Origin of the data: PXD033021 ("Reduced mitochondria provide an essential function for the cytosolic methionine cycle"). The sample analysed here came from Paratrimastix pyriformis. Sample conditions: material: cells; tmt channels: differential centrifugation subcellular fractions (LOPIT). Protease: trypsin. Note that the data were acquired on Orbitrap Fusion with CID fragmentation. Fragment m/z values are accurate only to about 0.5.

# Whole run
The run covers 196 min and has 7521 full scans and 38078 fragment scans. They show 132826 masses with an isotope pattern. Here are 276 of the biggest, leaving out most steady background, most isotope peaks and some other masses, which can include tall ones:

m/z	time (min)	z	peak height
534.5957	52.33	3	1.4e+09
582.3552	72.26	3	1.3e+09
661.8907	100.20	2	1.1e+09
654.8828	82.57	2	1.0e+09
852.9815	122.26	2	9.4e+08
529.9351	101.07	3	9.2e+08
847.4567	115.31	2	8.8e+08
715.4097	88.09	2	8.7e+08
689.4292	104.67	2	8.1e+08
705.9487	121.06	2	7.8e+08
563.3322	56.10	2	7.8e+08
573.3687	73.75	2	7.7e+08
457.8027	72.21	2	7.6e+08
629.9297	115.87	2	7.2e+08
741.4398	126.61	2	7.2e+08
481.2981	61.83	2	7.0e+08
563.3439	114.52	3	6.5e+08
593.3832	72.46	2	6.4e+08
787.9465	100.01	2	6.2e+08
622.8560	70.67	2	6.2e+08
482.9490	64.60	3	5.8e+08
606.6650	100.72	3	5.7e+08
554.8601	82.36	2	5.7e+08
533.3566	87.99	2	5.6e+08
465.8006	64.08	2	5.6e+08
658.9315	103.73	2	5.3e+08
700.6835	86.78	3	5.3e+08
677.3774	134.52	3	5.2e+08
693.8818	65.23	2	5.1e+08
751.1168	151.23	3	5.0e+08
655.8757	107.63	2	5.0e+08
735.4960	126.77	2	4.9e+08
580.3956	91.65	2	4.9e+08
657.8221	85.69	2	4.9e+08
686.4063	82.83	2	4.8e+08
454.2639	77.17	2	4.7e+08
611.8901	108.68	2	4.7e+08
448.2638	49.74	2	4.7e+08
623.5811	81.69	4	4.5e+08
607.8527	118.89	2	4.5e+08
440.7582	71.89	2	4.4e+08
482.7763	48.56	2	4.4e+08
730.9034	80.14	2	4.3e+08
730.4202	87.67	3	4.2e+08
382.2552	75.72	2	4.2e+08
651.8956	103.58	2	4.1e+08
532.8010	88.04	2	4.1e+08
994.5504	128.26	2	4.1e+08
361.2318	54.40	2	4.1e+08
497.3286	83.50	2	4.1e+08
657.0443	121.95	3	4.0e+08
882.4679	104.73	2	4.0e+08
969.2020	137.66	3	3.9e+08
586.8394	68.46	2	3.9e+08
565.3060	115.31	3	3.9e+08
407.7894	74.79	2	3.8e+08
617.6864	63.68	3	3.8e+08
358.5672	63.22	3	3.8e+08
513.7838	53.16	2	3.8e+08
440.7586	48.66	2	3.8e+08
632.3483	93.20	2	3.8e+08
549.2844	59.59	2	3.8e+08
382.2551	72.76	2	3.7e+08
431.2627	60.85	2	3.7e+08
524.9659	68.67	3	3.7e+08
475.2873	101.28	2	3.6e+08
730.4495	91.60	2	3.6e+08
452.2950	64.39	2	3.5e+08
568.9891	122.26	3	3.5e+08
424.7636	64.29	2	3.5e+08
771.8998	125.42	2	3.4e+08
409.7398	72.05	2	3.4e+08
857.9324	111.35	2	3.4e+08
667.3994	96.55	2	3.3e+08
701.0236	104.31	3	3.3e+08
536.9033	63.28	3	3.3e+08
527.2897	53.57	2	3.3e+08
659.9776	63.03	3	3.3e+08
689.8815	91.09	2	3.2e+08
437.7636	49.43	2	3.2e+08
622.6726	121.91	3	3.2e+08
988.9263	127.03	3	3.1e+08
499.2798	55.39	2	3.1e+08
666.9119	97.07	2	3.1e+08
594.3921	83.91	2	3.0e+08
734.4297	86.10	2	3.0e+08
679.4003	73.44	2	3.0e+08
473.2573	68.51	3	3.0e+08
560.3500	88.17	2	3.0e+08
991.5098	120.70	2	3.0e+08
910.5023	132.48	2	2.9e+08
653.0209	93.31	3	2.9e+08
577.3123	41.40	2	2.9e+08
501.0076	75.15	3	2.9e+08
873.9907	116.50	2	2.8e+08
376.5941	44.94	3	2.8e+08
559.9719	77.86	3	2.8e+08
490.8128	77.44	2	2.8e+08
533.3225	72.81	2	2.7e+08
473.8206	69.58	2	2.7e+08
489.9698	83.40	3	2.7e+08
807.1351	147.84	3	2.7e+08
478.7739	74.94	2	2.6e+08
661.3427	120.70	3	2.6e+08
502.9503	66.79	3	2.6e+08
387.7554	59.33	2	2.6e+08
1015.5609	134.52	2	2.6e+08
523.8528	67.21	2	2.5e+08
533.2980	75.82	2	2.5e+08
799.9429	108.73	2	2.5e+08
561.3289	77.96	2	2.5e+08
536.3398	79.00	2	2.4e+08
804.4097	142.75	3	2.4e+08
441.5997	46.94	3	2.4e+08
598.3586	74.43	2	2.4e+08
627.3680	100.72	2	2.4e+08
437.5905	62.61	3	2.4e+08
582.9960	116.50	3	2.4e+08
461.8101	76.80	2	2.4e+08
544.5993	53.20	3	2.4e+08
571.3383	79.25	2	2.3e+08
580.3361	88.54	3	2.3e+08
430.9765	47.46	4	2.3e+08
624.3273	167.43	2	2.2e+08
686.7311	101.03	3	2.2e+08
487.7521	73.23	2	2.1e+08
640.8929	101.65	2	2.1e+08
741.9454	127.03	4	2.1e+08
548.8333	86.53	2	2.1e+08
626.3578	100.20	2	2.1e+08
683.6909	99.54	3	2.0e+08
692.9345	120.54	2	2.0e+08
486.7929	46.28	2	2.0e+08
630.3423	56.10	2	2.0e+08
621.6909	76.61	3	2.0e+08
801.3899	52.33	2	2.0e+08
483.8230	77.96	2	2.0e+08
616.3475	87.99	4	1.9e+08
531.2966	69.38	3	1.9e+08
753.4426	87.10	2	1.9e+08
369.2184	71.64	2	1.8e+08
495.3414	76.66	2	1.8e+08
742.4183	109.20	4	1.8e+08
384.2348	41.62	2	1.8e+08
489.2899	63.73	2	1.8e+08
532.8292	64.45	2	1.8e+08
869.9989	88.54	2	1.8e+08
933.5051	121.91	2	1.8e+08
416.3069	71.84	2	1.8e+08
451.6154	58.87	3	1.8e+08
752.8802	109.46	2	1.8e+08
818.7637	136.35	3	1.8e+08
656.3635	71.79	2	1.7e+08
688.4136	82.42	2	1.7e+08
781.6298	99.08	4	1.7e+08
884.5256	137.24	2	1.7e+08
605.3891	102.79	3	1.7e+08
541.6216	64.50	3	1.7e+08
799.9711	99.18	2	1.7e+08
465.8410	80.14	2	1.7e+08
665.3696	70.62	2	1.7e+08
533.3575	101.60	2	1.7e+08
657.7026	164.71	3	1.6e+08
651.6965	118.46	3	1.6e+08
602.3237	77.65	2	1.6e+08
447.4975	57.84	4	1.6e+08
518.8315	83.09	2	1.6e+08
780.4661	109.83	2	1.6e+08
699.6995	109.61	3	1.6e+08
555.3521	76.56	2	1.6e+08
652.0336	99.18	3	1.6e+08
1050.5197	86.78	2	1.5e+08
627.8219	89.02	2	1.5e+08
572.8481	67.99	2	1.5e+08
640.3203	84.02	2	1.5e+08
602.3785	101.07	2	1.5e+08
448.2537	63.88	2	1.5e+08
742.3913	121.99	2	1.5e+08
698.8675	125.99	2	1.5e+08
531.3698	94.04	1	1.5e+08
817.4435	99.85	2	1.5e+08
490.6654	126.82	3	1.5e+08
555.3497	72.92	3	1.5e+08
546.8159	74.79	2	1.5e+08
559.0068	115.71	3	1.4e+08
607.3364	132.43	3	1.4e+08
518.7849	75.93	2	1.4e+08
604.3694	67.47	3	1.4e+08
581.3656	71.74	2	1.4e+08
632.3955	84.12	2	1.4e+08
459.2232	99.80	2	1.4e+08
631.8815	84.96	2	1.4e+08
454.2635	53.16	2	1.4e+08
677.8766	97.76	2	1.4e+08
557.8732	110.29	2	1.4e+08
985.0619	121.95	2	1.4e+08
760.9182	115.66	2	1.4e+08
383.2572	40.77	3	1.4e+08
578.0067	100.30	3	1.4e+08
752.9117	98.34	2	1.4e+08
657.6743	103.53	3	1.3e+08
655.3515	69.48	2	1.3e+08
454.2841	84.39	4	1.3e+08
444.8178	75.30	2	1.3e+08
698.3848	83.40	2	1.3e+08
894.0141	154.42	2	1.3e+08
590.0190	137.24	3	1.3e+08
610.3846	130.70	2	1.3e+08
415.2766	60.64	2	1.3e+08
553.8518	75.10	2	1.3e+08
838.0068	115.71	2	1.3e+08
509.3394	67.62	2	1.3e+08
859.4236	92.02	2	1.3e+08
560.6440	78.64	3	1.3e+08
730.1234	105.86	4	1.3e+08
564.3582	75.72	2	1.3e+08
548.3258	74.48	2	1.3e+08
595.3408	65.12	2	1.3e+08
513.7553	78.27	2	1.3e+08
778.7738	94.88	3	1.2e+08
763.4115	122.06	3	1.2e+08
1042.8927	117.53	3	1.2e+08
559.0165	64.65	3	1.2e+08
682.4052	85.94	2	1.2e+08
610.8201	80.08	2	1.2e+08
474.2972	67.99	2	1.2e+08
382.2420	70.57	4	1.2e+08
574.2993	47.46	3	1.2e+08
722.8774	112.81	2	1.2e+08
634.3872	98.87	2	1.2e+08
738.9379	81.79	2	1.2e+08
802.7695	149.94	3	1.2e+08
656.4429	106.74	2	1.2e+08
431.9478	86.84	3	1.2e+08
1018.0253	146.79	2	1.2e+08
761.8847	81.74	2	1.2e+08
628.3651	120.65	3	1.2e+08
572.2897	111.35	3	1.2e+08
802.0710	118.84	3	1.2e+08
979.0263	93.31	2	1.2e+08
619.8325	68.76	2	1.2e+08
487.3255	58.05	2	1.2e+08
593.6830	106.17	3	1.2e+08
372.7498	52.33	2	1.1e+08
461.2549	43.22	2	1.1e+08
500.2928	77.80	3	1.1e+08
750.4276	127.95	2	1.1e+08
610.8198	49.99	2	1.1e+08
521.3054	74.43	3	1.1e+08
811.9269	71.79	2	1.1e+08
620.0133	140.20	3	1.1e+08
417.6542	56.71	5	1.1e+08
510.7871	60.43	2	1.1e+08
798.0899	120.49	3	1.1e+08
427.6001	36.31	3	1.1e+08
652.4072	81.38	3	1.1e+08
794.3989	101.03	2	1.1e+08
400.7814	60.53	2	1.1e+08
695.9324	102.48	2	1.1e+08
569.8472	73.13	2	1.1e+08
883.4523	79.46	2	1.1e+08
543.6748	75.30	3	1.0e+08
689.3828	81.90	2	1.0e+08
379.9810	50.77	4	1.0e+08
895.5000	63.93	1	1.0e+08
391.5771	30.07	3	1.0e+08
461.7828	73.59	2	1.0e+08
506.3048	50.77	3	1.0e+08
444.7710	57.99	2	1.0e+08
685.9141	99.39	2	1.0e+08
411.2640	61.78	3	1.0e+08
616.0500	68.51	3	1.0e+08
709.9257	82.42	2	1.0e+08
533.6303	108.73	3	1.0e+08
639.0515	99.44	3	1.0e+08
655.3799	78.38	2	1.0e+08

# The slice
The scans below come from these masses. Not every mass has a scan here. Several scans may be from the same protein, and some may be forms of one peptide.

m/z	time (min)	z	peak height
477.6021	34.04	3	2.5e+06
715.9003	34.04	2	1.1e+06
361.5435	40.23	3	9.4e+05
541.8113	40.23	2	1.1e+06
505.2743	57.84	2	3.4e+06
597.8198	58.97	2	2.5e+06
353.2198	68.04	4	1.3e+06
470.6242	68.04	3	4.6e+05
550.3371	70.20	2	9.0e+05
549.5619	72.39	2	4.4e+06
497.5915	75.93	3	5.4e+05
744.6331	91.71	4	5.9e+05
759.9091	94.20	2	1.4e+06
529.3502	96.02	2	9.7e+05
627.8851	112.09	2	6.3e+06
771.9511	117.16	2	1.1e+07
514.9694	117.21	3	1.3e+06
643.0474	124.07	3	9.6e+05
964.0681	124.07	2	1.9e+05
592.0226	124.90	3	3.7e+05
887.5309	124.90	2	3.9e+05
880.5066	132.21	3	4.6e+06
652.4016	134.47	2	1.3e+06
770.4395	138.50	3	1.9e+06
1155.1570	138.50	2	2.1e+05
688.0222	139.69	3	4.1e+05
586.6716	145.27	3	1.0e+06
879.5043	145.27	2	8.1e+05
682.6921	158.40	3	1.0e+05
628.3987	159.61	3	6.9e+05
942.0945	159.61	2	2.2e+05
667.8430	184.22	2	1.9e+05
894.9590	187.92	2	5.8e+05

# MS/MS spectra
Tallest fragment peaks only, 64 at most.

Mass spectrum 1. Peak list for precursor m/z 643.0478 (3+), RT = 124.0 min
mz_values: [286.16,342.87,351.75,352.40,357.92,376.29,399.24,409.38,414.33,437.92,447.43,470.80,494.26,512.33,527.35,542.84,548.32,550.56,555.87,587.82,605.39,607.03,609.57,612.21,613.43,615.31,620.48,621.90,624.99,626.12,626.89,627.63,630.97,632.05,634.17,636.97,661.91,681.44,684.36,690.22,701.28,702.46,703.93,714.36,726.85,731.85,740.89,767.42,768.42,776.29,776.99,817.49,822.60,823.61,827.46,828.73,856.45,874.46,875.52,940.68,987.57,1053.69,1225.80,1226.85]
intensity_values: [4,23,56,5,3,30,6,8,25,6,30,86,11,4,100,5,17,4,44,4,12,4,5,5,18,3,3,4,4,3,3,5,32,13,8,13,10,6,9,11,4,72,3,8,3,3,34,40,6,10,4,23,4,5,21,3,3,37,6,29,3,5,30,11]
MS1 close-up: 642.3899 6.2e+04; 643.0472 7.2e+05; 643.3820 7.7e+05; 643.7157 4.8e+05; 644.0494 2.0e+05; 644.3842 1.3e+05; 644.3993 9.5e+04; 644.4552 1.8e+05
Rank 1: (+229.16)-GDVNVLLLGDPGTAK(+229.16)
Confidence: 0.99
From: DNA replication licensing factor MCM5 (PAPYR_8296, A0ABQ8UGL9)
Peak identities: 376.29 [y1] | 447.43 [y2] | 548.32 [y3] | 605.39 [y4] | 702.46 [y5] | 351.75 [y5++] | 817.49 [y6] | 409.38 [y6++] | 874.46 [y7] | 437.92 [y7++] | 987.57 [y8] | 494.26 [y8++] | 615.31 [b4] | 714.36 [b5] | 827.46 [b6] | 414.33 [b6++] | 940.68 [b7] | 470.80 [b7++] | 1053.69 [b8] | 527.35 [b8++] | 555.87 [b9++] | 1225.80 [b10] | 613.43 [b10++] | 661.91 [b11++] | 690.22 [b12++] | 740.89 [b13++] | 776.29 [b14++] | 684.36 [y5-H2O] | 856.45 [y7-H2O] | 681.44 [b12-H2O++] | 767.42 [b14-H2O++] | 636.97 [precursor-H2O+++] | 875.52 [y7 13C] | 1226.85 [b10 13C]

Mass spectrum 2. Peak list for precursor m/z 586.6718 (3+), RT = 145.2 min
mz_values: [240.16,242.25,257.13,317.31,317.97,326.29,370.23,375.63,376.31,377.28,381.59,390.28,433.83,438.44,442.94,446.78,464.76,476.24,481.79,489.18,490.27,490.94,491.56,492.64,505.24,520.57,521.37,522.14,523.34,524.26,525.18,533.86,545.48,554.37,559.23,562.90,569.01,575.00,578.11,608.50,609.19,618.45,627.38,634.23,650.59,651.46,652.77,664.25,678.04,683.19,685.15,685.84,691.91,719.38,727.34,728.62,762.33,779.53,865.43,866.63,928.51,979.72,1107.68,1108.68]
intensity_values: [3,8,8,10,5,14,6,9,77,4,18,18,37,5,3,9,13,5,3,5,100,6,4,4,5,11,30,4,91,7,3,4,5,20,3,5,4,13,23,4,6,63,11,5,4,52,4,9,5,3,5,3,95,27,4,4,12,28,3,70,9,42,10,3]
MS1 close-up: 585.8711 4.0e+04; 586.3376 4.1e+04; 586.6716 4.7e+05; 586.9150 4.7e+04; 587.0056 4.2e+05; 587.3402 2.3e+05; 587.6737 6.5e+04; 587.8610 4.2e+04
Rank 1: (+229.16)-VDFQFLQQFK(+229.16)
Confidence: 0.99
From: CCR4-NOT transcription complex subunit 1 (PAPYR_2662, A0ABQ8UNT2)
Peak identities: 376.31 [y1] | 523.34 [y2] | 651.46 [y3] | 326.29 [y3++] | 779.53 [y4] | 390.28 [y4++] | 446.78 [y5++] | 520.57 [y6++] | 719.38 [b4] | 866.63 [b5] | 433.83 [b5++] | 979.72 [b6] | 490.27 [b6++] | 1107.68 [b7] | 554.37 [b7++] | 618.45 [b8++] | 691.91 [b9++] | 377.28 [y1 13C] | 524.26 [y2 13C] | 1108.68 [b7 13C]

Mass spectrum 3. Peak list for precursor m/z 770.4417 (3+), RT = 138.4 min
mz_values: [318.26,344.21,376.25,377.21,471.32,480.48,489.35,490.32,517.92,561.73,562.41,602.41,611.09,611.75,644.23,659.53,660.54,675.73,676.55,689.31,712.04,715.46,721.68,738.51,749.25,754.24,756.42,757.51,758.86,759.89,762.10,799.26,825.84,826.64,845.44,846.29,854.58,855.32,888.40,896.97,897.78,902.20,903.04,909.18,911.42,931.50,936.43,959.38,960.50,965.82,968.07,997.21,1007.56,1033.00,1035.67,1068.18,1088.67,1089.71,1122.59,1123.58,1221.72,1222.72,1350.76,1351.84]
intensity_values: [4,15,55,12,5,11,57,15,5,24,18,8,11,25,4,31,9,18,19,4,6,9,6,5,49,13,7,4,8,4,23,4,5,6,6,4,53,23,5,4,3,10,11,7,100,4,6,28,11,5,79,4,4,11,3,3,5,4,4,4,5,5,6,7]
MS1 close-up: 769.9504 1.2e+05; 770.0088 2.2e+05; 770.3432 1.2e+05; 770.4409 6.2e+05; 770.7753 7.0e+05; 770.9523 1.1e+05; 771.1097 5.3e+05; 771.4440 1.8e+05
Rank 1: (+229.16)-NPPPPINYVEWNGLIK(+229.16)
Confidence: 0.99
From: rRNA adenine N(6)-methyltransferase (PAPYR_1682, A0ABQ8UT21)
Peak identities: 376.25 [y1] | 489.35 [y2] | 602.41 [y3] | 659.53 [y4] | 1088.67 [y7] | 344.21 [b1] | 1122.59 [b8] | 561.73 [b8++] | 1221.72 [b9] | 611.75 [b9++] | 825.84 [b12++] | 854.58 [b13++] | 911.42 [b14++] | 756.42 [y5-NH3] | 715.46 [b5-NH3] | 902.20 [b14-H2O++] | 931.50 [a7] | 480.48 [y6++ or b7++] | 675.73 [y9++ or b10++] | 377.21 [y1 13C] | 490.32 [y2 13C] | 660.54 [y4 13C] | 757.51 [y5-NH3 13C] | 1222.72 [b9 13C]

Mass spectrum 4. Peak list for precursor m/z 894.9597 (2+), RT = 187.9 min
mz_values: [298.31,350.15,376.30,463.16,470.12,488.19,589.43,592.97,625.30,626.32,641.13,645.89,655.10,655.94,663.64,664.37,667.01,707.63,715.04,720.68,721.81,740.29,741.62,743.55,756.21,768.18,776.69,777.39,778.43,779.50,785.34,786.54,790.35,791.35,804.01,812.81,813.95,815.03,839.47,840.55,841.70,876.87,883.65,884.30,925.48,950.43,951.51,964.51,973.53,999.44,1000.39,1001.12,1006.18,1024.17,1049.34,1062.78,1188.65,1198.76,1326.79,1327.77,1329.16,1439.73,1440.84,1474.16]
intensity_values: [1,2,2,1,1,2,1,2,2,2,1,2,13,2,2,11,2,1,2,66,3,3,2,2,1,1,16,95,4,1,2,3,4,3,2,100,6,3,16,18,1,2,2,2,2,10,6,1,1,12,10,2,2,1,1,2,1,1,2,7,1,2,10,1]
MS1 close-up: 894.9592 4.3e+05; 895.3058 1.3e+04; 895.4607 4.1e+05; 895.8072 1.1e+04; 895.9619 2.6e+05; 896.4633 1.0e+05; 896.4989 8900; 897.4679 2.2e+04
Rank 1: (+229.16)-DFTFVC(+57.02)PTEIIAF
Confidence: 0.80
Other candidates: none of these 0.20
From: Thioredoxin peroxidase (PAPYR_8452, A0ABQ8UD85), if the peptide is right
Peak identities: 350.15 [y3] | 790.35 [y7] | 950.43 [y8] | 740.29 [b4] | 839.47 [b5] | 999.44 [b6] | 1326.79 [b9] | 1439.73 [b10] | 951.51 [y8 13C]

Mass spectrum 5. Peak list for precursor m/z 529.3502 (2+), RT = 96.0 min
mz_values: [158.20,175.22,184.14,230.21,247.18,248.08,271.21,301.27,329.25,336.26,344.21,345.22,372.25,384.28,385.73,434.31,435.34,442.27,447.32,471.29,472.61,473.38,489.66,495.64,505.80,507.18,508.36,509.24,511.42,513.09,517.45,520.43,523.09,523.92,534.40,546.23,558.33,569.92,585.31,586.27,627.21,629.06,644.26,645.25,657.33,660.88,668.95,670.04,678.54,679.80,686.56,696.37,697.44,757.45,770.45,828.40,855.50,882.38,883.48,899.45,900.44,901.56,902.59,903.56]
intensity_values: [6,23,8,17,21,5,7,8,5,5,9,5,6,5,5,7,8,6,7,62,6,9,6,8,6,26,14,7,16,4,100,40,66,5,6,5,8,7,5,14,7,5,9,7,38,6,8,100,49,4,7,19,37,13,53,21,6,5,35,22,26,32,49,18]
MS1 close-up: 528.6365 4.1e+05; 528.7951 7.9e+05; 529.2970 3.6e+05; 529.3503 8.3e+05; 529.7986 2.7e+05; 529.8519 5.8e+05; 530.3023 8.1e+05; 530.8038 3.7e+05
Rank 1: (+229.16)-AATLALLR
Confidence: 0.99
From: CCR4-NOT transcription complex subunit 1 (PAPYR_2662, A0ABQ8UNT2)
Peak identities: 175.22 [y1] | 585.31 [y5] | 757.45 [y7] | 301.27 [b1] | 372.25 [b2] | 473.38 [b3] | 586.27 [b4] | 657.33 [b5] | 770.45 [b6] | 883.48 [b7] | 271.21 [y2-NH3] | 384.28 [y3-NH3] | 344.21 [a2] | 558.33 [a4] | 855.50 [a7] | 520.43 [precursor-H2O++]

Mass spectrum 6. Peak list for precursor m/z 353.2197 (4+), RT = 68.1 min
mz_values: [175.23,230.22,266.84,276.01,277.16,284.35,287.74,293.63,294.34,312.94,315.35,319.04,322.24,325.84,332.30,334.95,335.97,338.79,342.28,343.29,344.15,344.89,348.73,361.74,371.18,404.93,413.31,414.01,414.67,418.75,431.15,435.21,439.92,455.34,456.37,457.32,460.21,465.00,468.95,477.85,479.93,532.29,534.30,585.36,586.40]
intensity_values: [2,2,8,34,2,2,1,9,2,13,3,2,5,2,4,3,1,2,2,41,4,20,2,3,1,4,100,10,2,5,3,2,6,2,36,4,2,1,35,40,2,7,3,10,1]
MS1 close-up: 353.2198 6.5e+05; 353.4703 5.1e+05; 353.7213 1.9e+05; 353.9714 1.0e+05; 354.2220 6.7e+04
Rank 1: (+229.16)-LLEHRPLFR
Confidence: 0.99
From: rRNA adenine N(6)-methyltransferase (PAPYR_1682, A0ABQ8UT21)
Peak identities: 175.23 [y1] | 322.24 [y2] | 435.21 [y3] | 532.29 [y4] | 266.84 [y4++] | 344.89 [y5++] | 413.31 [y6++] | 276.01 [y6+++] | 477.85 [y7++] | 534.30 [y8++] | 343.29 [b1] | 456.37 [b2] | 585.36 [b3] | 361.74 [b4++] | 439.92 [b5++] | 468.95 [y7-H2O++] | 315.35 [a1] | 293.63 [b5+++ or b3++] | 457.32 [b2 13C] | 586.40 [b3 13C]

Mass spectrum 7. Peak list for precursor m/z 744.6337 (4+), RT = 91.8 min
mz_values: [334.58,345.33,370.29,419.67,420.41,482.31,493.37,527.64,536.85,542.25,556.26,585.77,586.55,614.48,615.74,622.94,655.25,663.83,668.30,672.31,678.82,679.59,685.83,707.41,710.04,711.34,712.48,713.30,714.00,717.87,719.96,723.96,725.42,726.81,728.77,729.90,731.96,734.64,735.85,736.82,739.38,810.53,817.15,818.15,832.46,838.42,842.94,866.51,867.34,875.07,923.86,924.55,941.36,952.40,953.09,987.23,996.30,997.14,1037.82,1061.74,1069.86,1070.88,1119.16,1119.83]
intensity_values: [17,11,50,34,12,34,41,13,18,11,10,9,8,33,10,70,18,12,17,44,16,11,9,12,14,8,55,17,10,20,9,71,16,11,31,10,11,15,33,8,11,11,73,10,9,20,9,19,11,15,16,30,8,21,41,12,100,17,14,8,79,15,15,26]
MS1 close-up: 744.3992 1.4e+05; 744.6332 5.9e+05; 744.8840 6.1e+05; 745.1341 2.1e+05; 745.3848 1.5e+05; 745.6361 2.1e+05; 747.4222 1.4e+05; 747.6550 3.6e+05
Rank 1: (+229.16)-DHWAVM(+15.99)SGDVFEEGTK(+229.16)PNQVVR
Confidence: 0.99
From: Elongation factor 2 (PAPYR_8680, A0ABQ8UCI6)
Peak identities: 712.48 [y6] | 614.48 [y9++] | 817.15 [y12++] | 996.30 [y16++] | 1119.16 [y18++] | 345.33 [b1] | 482.31 [b2] | 668.30 [b3] | 739.38 [b4] | 370.29 [b4++] | 838.42 [b5] | 419.67 [b5++] | 493.37 [b6++] | 536.85 [b7++] | 622.94 [b9++] | 672.31 [b10++] | 875.07 [b13++] | 810.53 [b12++ or a5] | 1069.86 [y7 or y17++] | 713.30 [y6 13C]

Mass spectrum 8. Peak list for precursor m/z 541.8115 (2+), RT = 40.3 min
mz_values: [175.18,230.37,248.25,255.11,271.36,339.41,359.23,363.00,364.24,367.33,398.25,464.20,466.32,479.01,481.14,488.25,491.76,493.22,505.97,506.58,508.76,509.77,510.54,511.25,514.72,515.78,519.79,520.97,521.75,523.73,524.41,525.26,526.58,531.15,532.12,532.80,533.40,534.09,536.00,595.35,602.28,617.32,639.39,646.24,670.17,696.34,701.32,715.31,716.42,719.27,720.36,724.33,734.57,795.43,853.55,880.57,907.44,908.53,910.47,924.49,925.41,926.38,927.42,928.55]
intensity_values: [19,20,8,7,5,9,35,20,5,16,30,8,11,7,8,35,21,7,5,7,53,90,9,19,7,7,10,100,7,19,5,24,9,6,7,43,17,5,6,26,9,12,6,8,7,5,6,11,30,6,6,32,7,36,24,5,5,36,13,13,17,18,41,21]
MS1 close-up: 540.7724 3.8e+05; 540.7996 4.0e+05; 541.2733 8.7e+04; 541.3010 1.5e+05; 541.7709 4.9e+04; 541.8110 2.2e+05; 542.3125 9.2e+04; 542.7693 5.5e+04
Rank 1: (+229.16)-HVEEALR
Confidence: 0.95
From: DNA replication licensing factor MCM5 (PAPYR_8296, A0ABQ8UGL9)
Peak identities: 175.18 [y1] | 359.23 [y3] | 488.25 [y4] | 617.32 [y5] | 716.42 [y6] | 367.33 [b1] | 466.32 [b2] | 595.35 [b3] | 724.33 [b4] | 795.43 [b5] | 398.25 [b5++] | 908.53 [b6] | 880.57 [a6] | 532.80 [precursor-H2O++]

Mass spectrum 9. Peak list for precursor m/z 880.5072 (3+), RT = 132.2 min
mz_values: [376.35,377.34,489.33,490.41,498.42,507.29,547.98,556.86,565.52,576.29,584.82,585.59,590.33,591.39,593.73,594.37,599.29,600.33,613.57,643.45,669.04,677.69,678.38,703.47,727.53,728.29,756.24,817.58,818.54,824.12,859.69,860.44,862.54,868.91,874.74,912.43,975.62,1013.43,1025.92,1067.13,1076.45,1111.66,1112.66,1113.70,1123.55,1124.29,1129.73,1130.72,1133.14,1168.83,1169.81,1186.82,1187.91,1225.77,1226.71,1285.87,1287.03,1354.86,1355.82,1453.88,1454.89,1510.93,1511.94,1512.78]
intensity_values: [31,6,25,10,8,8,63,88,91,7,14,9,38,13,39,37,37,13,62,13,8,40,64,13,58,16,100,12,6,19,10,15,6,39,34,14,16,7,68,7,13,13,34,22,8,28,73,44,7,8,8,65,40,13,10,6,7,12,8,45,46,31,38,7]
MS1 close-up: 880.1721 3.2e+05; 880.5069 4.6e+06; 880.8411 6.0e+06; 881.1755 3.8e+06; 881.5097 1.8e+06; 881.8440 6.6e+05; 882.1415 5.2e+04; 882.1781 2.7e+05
Rank 1: (+229.16)-AGLQPTDTVLEVGPGTGNLTLK(+229.16)
Confidence: 0.99
From: rRNA adenine N(6)-methyltransferase (PAPYR_1682, A0ABQ8UT21)
Peak identities: 376.35 [y1] | 489.33 [y2] | 590.33 [y3] | 703.47 [y4] | 817.58 [y5] | 975.62 [y7] | 1129.73 [y9] | 565.52 [y9++] | 1186.82 [y10] | 1285.87 [y11] | 643.45 [y11++] | 599.29 [b4] | 507.29 [b8++] | 1112.66 [b9] | 1225.77 [b10] | 1354.86 [b11] | 1453.88 [b12] | 727.53 [b12++] | 1510.93 [b13] | 756.24 [b13++] | 1025.92 [b19++] | 1111.66 [y9-H2O] | 1168.83 [y10-H2O] | 669.04 [b11-H2O++] | 824.12 [b15-H2O++] | 1067.13 [b20-H2O++] | 912.43 [b7 or b17++] | 1076.45 [b20++ or y19-H2O++] | 377.34 [y1 13C] | 490.41 [y2 13C] | 591.39 [y3 13C] | 600.33 [b4 13C] | 818.54 [y5 13C] | 1113.70 [b9 13C] | 1130.72 [y9 13C] | 1187.91 [y10 13C] | 1226.71 [b10 13C] | 1355.82 [b11 13C] | 1454.89 [b12 13C]

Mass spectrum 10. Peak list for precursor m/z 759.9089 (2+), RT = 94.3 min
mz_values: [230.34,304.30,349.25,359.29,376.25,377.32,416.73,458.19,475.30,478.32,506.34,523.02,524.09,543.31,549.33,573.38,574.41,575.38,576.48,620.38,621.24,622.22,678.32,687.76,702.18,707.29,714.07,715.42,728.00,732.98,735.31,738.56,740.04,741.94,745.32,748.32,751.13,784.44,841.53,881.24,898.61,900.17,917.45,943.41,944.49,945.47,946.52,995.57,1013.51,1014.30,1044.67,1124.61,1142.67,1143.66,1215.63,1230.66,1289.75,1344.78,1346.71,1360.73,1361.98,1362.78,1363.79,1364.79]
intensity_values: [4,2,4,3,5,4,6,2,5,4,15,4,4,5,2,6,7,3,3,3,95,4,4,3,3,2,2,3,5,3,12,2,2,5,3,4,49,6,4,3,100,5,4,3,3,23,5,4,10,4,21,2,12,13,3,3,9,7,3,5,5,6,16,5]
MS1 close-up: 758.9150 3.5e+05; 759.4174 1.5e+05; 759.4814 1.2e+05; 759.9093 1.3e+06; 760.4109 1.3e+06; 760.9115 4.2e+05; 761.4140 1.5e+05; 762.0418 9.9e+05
Rank 1: (+229.16)-FEDGGPLVVSNR
Confidence: 0.99
From: DNA replication licensing factor MCM5 (PAPYR_8296, A0ABQ8UGL9)
Peak identities: 376.25 [y3] | 475.30 [y4] | 574.41 [y5] | 784.44 [y7] | 841.53 [y8] | 898.61 [y9] | 1013.51 [y10] | 1142.67 [y11] | 377.32 [b1] | 506.34 [b2] | 621.24 [b3] | 678.32 [b4] | 735.31 [b5] | 945.47 [b7] | 1044.67 [b8] | 1143.66 [b9] | 1230.66 [b10] | 1344.78 [b11] | 359.29 [y3-NH3] | 458.19 [y4-NH3] | 995.57 [y10-H2O] | 1124.61 [y11-H2O] | 349.25 [a1] | 478.32 [a2] | 751.13 [precursor-H2O++] | 575.38 [y5 13C] | 622.22 [b3 13C] | 946.52 [b7 13C]

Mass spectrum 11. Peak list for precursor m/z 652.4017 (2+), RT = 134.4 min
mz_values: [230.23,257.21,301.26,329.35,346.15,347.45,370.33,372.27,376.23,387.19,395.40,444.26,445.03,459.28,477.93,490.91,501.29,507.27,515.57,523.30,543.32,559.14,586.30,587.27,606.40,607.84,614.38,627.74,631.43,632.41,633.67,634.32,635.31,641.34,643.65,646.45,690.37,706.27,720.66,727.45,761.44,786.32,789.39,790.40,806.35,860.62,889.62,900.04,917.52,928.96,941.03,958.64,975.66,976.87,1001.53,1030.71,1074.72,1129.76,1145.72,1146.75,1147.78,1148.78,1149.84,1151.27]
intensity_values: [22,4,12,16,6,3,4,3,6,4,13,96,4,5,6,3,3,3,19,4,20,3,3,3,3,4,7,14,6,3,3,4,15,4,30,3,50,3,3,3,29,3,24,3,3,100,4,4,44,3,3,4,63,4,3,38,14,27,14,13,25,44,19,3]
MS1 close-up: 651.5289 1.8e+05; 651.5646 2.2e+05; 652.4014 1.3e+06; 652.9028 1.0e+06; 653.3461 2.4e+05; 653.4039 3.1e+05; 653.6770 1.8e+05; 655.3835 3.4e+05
Rank 1: (+229.16)-VDVFVQLVR
Confidence: 0.99
From: CCR4-NOT transcription complex subunit 1 (PAPYR_2662, A0ABQ8UNT2)
Peak identities: 387.19 [y3] | 614.38 [y5] | 761.44 [y6] | 860.62 [y7] | 975.66 [y8] | 329.35 [b1] | 444.26 [b2] | 543.32 [b3] | 690.37 [b4] | 789.39 [b5] | 917.52 [b6] | 1030.71 [b7] | 1129.76 [b8] | 257.21 [y2-NH3] | 370.33 [y3-NH3] | 301.26 [a1] | 515.57 [y4 or a3] | 643.65 [precursor-H2O++] | 790.40 [b5 13C]

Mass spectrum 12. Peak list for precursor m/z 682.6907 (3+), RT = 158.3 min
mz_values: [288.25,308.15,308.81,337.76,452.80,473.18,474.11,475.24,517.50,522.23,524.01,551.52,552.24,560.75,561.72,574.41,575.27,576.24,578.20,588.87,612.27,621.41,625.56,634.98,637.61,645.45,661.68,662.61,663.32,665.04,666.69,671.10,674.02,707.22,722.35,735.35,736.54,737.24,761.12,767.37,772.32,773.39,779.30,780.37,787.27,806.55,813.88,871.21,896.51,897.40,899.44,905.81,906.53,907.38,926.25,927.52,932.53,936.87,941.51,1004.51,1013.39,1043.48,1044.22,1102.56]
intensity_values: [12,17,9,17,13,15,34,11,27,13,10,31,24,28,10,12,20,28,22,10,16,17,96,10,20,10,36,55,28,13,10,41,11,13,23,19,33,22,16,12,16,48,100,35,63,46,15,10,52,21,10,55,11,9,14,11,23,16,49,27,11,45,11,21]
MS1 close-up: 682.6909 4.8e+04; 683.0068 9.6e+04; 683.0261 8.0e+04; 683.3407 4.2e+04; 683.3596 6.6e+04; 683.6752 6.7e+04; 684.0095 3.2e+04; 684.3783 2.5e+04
Rank 1: (+229.16)-AYLPVMESFGFTADLR
Confidence: 0.99
From: Elongation factor 2 (PAPYR_8680, A0ABQ8UCI6)
Peak identities: 474.11 [y4] | 575.27 [y5] | 722.35 [y6] | 779.30 [y7] | 926.25 [y8] | 1013.39 [y9] | 637.61 [y11++] | 735.35 [y13++] | 773.39 [b5] | 560.75 [b8++] | 662.61 [b10++] | 736.54 [b11++] | 787.27 [b12++] | 625.56 [b9-H2O++] | 927.52 [b15-H2O++] | 288.25 [y2 or y5++] | 475.24 [y4 13C] | 780.37 [y7 13C]

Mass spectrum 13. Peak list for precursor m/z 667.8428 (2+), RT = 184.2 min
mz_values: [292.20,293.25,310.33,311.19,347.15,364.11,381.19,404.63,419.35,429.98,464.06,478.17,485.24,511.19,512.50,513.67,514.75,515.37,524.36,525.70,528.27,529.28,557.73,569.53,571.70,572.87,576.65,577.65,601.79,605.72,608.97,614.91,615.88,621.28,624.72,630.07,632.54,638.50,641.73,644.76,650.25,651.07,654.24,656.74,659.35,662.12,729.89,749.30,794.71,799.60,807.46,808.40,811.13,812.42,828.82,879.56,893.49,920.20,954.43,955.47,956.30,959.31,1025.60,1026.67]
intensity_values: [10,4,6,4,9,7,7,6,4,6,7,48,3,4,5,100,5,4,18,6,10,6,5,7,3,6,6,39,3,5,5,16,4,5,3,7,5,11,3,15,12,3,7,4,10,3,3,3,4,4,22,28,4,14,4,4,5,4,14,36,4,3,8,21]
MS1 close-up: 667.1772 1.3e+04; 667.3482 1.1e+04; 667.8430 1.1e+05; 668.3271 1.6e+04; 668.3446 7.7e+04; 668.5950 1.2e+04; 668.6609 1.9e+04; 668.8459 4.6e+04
Rank 1: (+229.16)-FFPWFAQY
Confidence: 0.75
Other candidates: none of these 0.25
From: CCR4-NOT transcription complex subunit 1 (PAPYR_2662, A0ABQ8UNT2), if the peptide is right
Peak identities: 381.19 [y3] | 528.27 [y4] | 524.36 [b2] | 621.28 [b3] | 807.46 [b4] | 954.43 [b5] | 1025.60 [b6] | 292.20 [y2-H2O] | 511.19 [y4-NH3]

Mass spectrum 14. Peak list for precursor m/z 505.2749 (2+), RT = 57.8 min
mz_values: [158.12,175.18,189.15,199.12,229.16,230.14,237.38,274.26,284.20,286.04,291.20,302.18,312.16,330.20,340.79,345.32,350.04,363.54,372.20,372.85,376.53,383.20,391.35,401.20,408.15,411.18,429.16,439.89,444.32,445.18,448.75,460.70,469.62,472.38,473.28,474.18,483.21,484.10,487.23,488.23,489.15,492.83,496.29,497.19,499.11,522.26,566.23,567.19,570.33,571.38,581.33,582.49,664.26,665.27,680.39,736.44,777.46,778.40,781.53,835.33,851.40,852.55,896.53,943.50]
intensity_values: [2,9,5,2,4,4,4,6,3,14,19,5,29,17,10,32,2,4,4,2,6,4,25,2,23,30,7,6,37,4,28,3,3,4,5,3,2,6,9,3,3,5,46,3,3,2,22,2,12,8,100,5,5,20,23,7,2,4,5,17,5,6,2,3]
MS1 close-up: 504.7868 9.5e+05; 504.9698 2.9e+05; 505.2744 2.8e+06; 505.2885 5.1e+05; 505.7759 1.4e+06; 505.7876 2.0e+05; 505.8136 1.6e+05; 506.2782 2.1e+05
Rank 1: (+42.01)-ADTVHVAVR
Confidence: 0.99
From: Kinesin-related protein 1 (PAPYR_4179, A0ABQ8UPZ6)
Peak identities: 175.18 [y1] | 274.26 [y2] | 345.32 [y3] | 444.32 [y4] | 581.33 [y5] | 291.20 [y5++] | 680.39 [y6] | 340.79 [y6++] | 781.53 [y7] | 391.35 [y7++] | 896.53 [y8] | 448.75 [y8++] | 229.16 [b2] | 330.20 [b3] | 429.16 [b4] | 566.23 [b5] | 665.27 [b6] | 736.44 [b7] | 835.33 [b8] | 158.12 [y1-NH3] | 312.16 [b3-H2O] | 411.18 [b4-H2O] | 302.18 [a3] | 496.29 [precursor-H2O++] | 445.18 [y4 13C] | 567.19 [b5 13C] | 582.49 [y5 13C]

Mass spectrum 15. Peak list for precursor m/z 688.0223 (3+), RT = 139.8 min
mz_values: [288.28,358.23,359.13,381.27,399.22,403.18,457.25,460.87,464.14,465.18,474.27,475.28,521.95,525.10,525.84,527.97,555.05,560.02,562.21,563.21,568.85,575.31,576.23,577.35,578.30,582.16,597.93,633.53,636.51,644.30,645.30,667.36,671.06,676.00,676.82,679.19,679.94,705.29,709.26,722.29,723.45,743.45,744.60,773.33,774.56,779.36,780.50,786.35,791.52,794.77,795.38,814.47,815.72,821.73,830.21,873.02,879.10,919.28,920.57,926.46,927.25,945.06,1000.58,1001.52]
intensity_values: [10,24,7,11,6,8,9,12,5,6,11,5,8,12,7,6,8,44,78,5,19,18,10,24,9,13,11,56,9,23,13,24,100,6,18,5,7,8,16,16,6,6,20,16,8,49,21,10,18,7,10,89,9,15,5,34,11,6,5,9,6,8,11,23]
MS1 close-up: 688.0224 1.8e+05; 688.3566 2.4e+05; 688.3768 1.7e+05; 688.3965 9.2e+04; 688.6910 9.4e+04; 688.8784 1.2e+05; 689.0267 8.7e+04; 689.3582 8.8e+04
Compared with scan 12, this peptide measures about 15.99 Da heavier. Shared peaks include scan 12's y4, y5, y6, y7 and y8. Shifted by that mass, divided by the ion's charge: scan 12's b8++ to 568.85, b10++ to 671.06, b11++ to 744.60, b12++ to 795.38, y13++ to 743.45.
Rank 1: (+229.16)-AYLPVM(+15.99)ESFGFTADLR
Confidence: 0.99
From: Elongation factor 2 (PAPYR_8680, A0ABQ8UCI6)
Peak identities: 403.18 [y3] | 474.27 [y4] | 575.31 [y5] | 722.29 [y6] | 779.36 [y7] | 926.46 [y8] | 743.45 [y13++] | 464.14 [b2] | 577.35 [b3] | 920.57 [b6] | 568.85 [b8++] | 671.06 [b10++] | 744.60 [b11++] | 795.38 [b12++] | 457.25 [y4-NH3] | 705.29 [y6-NH3] | 560.02 [b8-H2O++] | 633.53 [b9-H2O++] | 879.10 [b14-H2O++] | 288.28 [y2 or y5++] | 578.30 [b3 13C] | 723.45 [y6 13C] | 780.50 [y7 13C]

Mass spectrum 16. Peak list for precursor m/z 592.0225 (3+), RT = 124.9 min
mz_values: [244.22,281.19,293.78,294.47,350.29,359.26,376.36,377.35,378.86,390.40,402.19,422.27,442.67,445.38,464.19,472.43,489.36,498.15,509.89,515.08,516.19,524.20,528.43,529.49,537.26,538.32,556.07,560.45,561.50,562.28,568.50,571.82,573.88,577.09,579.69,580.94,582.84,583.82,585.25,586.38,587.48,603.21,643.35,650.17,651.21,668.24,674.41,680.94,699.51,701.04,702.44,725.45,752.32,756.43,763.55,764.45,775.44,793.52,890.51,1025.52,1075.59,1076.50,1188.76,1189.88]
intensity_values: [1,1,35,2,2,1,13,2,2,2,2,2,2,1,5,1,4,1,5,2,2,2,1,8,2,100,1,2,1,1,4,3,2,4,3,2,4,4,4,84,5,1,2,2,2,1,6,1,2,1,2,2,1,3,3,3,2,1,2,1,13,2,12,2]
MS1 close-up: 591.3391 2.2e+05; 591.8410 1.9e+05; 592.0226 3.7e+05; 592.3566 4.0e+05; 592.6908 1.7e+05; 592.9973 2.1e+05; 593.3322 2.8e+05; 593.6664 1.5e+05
Rank 1: (+229.16)-SFPLTDQGLPLK(+229.16)
Confidence: 0.99
From: Protein kinase domain-containing protein (PAPYR_2493, A0ABQ8UPG7)
Peak identities: 376.36 [y1] | 489.36 [y2] | 586.38 [y3] | 293.78 [y3++] | 699.51 [y4] | 756.43 [y5] | 378.86 [y5++] | 464.19 [b2] | 674.41 [b4] | 775.44 [b5] | 890.51 [b6] | 509.89 [b7++] | 1075.59 [b8] | 538.32 [b8++] | 1188.76 [b9] | 643.35 [b10++] | 568.50 [y3-H2O] | 377.35 [y1 13C] | 587.48 [y3 13C] | 1076.50 [b8 13C] | 1189.88 [b9 13C]

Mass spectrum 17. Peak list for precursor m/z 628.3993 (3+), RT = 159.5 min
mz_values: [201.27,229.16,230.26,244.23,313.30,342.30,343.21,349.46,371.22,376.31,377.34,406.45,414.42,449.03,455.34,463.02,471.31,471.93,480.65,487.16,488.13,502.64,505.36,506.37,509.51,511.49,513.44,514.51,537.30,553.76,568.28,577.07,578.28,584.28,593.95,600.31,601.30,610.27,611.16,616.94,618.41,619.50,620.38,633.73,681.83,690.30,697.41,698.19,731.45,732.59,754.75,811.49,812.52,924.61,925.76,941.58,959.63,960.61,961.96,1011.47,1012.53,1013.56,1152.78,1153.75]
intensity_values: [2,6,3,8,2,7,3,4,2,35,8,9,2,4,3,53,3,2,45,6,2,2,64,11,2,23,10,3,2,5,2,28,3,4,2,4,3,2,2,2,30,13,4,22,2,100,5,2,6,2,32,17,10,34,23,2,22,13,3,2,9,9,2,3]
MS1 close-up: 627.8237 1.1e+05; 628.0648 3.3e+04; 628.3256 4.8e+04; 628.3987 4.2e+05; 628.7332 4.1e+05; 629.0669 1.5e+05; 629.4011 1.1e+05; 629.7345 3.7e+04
Rank 1: (+229.16)-AIVIANLPMLLEK(+229.16)
Confidence: 0.99
From: Uncharacterized protein (PAPYR_10844, A0ABQ8U513)
Peak identities: 376.31 [y1] | 505.36 [y2] | 618.41 [y3] | 731.45 [y4] | 959.63 [y6] | 480.65 [y6++] | 414.42 [b2] | 513.44 [b3] | 697.41 [b5] | 811.49 [b6] | 406.45 [b6++] | 924.61 [b7] | 463.02 [b7++] | 511.49 [b8++] | 1152.78 [b9] | 577.07 [b9++] | 633.73 [b10++] | 690.30 [b11++] | 754.75 [b12++] | 471.31 [y6-H2O++] | 377.34 [y1 13C] | 506.37 [y2 13C] | 514.51 [b3 13C] | 619.50 [y3 13C] | 732.59 [y4 13C] | 812.52 [b6 13C] | 925.76 [b7 13C] | 960.61 [y6 13C]

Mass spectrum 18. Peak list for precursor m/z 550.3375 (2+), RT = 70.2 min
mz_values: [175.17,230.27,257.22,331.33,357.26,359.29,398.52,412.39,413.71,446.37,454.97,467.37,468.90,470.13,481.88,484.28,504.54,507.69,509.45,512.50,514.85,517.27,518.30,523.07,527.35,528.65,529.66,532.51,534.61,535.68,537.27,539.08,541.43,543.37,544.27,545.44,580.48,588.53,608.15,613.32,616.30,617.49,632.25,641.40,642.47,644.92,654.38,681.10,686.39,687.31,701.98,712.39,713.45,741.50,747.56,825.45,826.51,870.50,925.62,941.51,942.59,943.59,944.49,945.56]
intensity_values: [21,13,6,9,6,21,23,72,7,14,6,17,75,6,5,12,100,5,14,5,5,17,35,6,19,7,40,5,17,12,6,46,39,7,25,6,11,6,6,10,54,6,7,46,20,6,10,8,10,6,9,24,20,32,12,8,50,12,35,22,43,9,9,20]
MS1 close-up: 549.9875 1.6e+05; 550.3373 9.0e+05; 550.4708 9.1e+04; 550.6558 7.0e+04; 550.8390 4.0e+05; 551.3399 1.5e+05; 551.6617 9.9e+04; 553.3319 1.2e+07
Rank 1: (+229.16)-ESVAPLVR
Confidence: 0.95
From: Uncharacterized protein (PAPYR_2000, A0ABQ8UTN0)
Peak identities: 175.17 [y1] | 484.28 [y4] | 654.38 [y6] | 741.50 [y7] | 359.29 [b1] | 446.37 [b2] | 616.30 [b4] | 713.45 [b5] | 826.51 [b6] | 925.62 [b7] | 257.22 [y2-NH3] | 467.37 [y4-NH3] | 527.35 [b3-H2O] | 331.33 [a1] | 517.27 [a3] | 541.43 [precursor-H2O++] | 617.49 [b4 13C]

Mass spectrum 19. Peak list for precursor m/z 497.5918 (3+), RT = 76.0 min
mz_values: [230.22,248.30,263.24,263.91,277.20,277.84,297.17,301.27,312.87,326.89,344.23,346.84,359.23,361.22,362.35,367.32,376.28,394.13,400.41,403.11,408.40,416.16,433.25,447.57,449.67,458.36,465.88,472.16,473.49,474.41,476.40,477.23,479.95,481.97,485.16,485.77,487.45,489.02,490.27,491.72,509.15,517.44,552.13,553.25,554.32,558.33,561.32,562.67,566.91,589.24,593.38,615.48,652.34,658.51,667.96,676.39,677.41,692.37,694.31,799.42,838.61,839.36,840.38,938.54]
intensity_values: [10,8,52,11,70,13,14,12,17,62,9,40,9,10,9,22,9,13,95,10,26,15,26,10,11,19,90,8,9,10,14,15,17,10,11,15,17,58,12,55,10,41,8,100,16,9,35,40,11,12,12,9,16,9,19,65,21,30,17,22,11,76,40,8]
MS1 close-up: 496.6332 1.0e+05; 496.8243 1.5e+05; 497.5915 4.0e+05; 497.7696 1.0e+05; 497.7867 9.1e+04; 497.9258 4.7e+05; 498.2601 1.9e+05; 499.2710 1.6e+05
Rank 1: (+229.16)-EGHVYDSIWR
Confidence: 0.99
From: DNA replication licensing factor MCM5 (PAPYR_8296, A0ABQ8UGL9)
Peak identities: 361.22 [y2] | 474.41 [y3] | 561.32 [y4] | 676.39 [y5] | 839.36 [y6] | 938.54 [y7] | 566.91 [y9++] | 359.23 [b1] | 416.16 [b2] | 553.25 [b3] | 277.20 [b3++] | 652.34 [b4] | 326.89 [b4++] | 408.40 [b5++] | 465.88 [b6++] | 509.15 [b7++] | 491.72 [precursor-H2O+++] | 554.32 [b3 13C] | 677.41 [y5 13C] | 840.38 [y6 13C]

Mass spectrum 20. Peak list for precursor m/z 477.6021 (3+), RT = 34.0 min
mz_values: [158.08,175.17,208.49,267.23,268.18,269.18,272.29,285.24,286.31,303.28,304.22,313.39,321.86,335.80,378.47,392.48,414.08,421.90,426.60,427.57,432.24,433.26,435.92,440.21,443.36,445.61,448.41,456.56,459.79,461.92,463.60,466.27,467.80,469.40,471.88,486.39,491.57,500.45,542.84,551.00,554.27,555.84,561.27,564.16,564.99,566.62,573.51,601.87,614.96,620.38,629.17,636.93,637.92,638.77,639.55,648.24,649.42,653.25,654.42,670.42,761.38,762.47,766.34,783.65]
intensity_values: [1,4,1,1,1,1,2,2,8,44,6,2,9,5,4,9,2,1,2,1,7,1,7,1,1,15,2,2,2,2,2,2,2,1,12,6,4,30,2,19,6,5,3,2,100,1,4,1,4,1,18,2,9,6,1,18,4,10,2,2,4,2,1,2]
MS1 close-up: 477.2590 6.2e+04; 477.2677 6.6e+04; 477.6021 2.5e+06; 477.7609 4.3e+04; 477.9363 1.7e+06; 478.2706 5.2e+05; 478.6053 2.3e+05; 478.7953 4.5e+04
Rank 1: (+229.16)-RGQVISEEQR
Confidence: 0.99
From: Elongation factor 2 (PAPYR_8680, A0ABQ8UCI6)
Peak identities: 175.17 [y1] | 303.28 [y2] | 432.24 [y3] | 561.27 [y4] | 648.24 [y5] | 761.38 [y6] | 335.80 [b4++] | 392.48 [b5++] | 435.92 [b6++] | 500.45 [b7++] | 564.99 [b8++] | 629.17 [b9++] | 285.24 [y2-H2O] | 554.27 [b3-NH3] | 555.84 [b8-H2O++] | 471.88 [precursor-H2O+++] | 433.26 [y3 13C] | 649.42 [y5 13C] | 762.47 [y6 13C]

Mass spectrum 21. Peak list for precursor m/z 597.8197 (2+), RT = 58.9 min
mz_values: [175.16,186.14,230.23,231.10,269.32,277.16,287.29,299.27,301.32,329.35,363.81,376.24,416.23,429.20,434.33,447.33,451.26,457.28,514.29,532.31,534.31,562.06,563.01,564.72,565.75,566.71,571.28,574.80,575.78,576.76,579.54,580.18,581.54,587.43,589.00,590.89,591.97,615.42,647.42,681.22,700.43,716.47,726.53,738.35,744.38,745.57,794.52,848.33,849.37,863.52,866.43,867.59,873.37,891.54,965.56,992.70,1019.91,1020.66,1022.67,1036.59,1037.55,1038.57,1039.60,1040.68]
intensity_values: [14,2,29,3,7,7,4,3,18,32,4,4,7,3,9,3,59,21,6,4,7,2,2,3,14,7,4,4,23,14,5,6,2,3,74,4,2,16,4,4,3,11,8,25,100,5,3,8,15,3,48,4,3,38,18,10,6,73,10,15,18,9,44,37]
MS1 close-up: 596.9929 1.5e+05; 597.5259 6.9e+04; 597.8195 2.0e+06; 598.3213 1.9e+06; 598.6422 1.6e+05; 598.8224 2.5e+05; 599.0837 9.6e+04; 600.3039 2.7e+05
Rank 1: (+229.16)-VQGTEFER
Confidence: 0.99
From: rRNA adenine N(6)-methyltransferase (PAPYR_1682, A0ABQ8UT21)
Peak identities: 175.16 [y1] | 451.26 [y3] | 738.35 [y6] | 866.43 [y7] | 329.35 [b1] | 457.28 [b2] | 514.29 [b3] | 615.42 [b4] | 744.38 [b5] | 891.54 [b6] | 1020.66 [b7] | 848.33 [y7-H2O] | 849.37 [y7-NH3] | 726.53 [b5-H2O] | 301.32 [a1] | 587.43 [a4] | 716.47 [a5] | 863.52 [a6] | 589.00 [precursor-H2O++] | 745.57 [b5 13C] | 867.59 [y7 13C]

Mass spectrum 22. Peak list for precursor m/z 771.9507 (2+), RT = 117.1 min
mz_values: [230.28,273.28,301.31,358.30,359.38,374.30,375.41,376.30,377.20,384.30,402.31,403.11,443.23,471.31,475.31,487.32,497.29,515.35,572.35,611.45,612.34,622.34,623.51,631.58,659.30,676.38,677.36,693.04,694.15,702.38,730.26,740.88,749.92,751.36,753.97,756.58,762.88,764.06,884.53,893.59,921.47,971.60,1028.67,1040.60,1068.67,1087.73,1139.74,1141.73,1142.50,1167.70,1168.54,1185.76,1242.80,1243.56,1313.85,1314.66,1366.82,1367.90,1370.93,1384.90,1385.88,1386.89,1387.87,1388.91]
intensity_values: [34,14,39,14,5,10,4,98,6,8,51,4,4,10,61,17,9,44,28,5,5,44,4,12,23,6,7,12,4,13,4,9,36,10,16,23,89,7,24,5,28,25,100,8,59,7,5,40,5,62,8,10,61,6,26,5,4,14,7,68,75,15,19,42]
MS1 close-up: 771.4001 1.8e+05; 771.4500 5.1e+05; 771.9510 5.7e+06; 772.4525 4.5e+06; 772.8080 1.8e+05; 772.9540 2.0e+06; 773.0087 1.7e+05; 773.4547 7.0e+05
Rank 1: (+229.16)-ATLGSDFFVK(+229.16)
Confidence: 0.99
From: Ras-related protein Rab-7A (PAPYR_280, A0ABQ8UVA7)
Peak identities: 376.30 [y1] | 475.31 [y2] | 622.34 [y3] | 884.53 [y5] | 971.60 [y6] | 1028.67 [y7] | 1141.73 [y8] | 1242.80 [y9] | 301.31 [b1] | 402.31 [b2] | 515.35 [b3] | 572.35 [b4] | 659.30 [b5] | 921.47 [b7] | 1068.67 [b8] | 1167.70 [b9] | 358.30 [y1-H2O] | 751.36 [y4-H2O] | 384.30 [b2-H2O] | 497.29 [b3-H2O] | 756.58 [b6-H2O] | 273.28 [a1] | 374.30 [a2] | 487.32 [a3] | 893.59 [a7] | 1040.60 [a8] | 1139.74 [a9] | 762.88 [precursor-H2O++] | 377.20 [y1 13C] | 403.11 [b2 13C] | 623.51 [y3 13C] | 1168.54 [b9 13C]

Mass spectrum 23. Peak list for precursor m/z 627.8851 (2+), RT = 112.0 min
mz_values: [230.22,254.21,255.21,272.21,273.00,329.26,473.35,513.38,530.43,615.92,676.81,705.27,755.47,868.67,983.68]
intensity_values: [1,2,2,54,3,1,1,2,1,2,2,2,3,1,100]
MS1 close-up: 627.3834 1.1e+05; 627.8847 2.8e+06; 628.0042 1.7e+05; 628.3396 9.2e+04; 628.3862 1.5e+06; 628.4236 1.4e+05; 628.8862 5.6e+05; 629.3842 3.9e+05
Rank 1: (+229.16)-VIAIELDPR
Confidence: 0.99
From: rRNA adenine N(6)-methyltransferase (PAPYR_1682, A0ABQ8UT21)
Peak identities: 272.21 [y2] | 329.26 [b1] | 513.38 [b3] | 755.47 [b5] | 868.67 [b6] | 983.68 [b7] | 254.21 [y2-H2O] | 255.21 [y2-NH3]

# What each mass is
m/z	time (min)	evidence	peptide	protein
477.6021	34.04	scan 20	(+229.16)-RGQVISEEQR	Elongation factor 2 (A0ABQ8UCI6)
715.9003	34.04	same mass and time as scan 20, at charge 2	(+229.16)-RGQVISEEQR	Elongation factor 2 (A0ABQ8UCI6)
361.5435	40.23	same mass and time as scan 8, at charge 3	(+229.16)-HVEEALR	DNA replication licensing factor MCM5 (A0ABQ8UGL9)
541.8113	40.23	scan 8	(+229.16)-HVEEALR	DNA replication licensing factor MCM5 (A0ABQ8UGL9)
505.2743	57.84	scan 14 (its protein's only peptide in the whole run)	(+42.01)-ADTVHVAVR	Kinesin-related protein 1 (A0ABQ8UPZ6) (rests on one peptide)
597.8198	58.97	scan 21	(+229.16)-VQGTEFER	rRNA adenine N(6)-methyltransferase (A0ABQ8UT21)
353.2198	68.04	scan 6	(+229.16)-LLEHRPLFR	rRNA adenine N(6)-methyltransferase (A0ABQ8UT21)
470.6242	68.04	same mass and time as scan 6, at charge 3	(+229.16)-LLEHRPLFR	rRNA adenine N(6)-methyltransferase (A0ABQ8UT21)
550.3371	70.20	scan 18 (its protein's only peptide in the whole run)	(+229.16)-ESVAPLVR	Uncharacterized protein (A0ABQ8UTN0) (rests on one peptide)
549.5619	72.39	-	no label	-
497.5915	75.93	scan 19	(+229.16)-EGHVYDSIWR	DNA replication licensing factor MCM5 (A0ABQ8UGL9)
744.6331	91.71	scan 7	(+229.16)-DHWAVM(+15.99)SGDVFEEGTK(+229.16)PNQVVR	Elongation factor 2 (A0ABQ8UCI6)
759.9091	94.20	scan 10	(+229.16)-FEDGGPLVVSNR	DNA replication licensing factor MCM5 (A0ABQ8UGL9)
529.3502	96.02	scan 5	(+229.16)-AATLALLR	CCR4-NOT transcription complex subunit 1 (A0ABQ8UNT2)
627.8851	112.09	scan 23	(+229.16)-VIAIELDPR	rRNA adenine N(6)-methyltransferase (A0ABQ8UT21)
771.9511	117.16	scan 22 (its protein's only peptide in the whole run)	(+229.16)-ATLGSDFFVK(+229.16)	Ras-related protein Rab-7A (A0ABQ8UVA7) (rests on one peptide)
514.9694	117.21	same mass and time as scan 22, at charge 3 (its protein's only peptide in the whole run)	(+229.16)-ATLGSDFFVK(+229.16)	Ras-related protein Rab-7A (A0ABQ8UVA7) (rests on one peptide)
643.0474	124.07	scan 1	(+229.16)-GDVNVLLLGDPGTAK(+229.16)	DNA replication licensing factor MCM5 (A0ABQ8UGL9)
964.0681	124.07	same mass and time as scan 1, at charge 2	(+229.16)-GDVNVLLLGDPGTAK(+229.16)	DNA replication licensing factor MCM5 (A0ABQ8UGL9)
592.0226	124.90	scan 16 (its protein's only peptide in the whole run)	(+229.16)-SFPLTDQGLPLK(+229.16)	Protein kinase domain-containing protein (A0ABQ8UPG7) (rests on one peptide)
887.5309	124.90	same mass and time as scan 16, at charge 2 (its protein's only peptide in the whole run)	(+229.16)-SFPLTDQGLPLK(+229.16)	Protein kinase domain-containing protein (A0ABQ8UPG7) (rests on one peptide)
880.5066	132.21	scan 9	(+229.16)-AGLQPTDTVLEVGPGTGNLTLK(+229.16)	rRNA adenine N(6)-methyltransferase (A0ABQ8UT21)
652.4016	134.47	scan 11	(+229.16)-VDVFVQLVR	CCR4-NOT transcription complex subunit 1 (A0ABQ8UNT2)
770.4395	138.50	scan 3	(+229.16)-NPPPPINYVEWNGLIK(+229.16)	rRNA adenine N(6)-methyltransferase (A0ABQ8UT21)
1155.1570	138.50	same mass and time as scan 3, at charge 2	(+229.16)-NPPPPINYVEWNGLIK(+229.16)	rRNA adenine N(6)-methyltransferase (A0ABQ8UT21)
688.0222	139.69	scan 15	(+229.16)-AYLPVM(+15.99)ESFGFTADLR	Elongation factor 2 (A0ABQ8UCI6)
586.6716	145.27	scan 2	(+229.16)-VDFQFLQQFK(+229.16)	CCR4-NOT transcription complex subunit 1 (A0ABQ8UNT2)
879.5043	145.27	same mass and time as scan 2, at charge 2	(+229.16)-VDFQFLQQFK(+229.16)	CCR4-NOT transcription complex subunit 1 (A0ABQ8UNT2)
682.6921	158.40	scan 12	(+229.16)-AYLPVMESFGFTADLR	Elongation factor 2 (A0ABQ8UCI6)
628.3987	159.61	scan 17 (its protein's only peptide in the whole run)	(+229.16)-AIVIANLPMLLEK(+229.16)	Uncharacterized protein (A0ABQ8U513) (rests on one peptide)
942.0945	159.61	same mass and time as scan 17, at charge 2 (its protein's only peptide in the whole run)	(+229.16)-AIVIANLPMLLEK(+229.16)	Uncharacterized protein (A0ABQ8U513) (rests on one peptide)
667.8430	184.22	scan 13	(+229.16)-FFPWFAQY (uncertain)	CCR4-NOT transcription complex subunit 1 (A0ABQ8UNT2), if the peptide is right
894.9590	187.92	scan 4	(+229.16)-DFTFVC(+57.02)PTEIIAF (uncertain)	Thioredoxin peroxidase (A0ABQ8UD85), if the peptide is right

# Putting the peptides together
- Scans 1, 8, 10 and 19: 4 peptides of DNA replication licensing factor MCM5 (PAPYR_8296, A0ABQ8UGL9). These scans cover residues 107-116, 152-166, 415-421 and 438-449 of its 891 residues.
- Scans 2, 5 and 11: 3 peptides of CCR4-NOT transcription complex subunit 1 (PAPYR_2662, A0ABQ8UNT2). These scans cover residues 374-382, 1921-1928 and 2084-2093 of its 2720 residues. Scan 13 may belong here too.
- Scans 3, 6, 9, 21 and 23: 5 peptides of rRNA adenine N(6)-methyltransferase (PAPYR_1682, A0ABQ8UT21). These scans cover residues 41-62, 70-78, 87-94, 130-138 and 202-217 of its 303 residues.
- Scans 7, 12, 15 and 20: 3 peptides of Elongation factor 2 (PAPYR_8680, A0ABQ8UCI6). These scans cover residues 811-820, 830-845 and 859-880 of its 902 residues.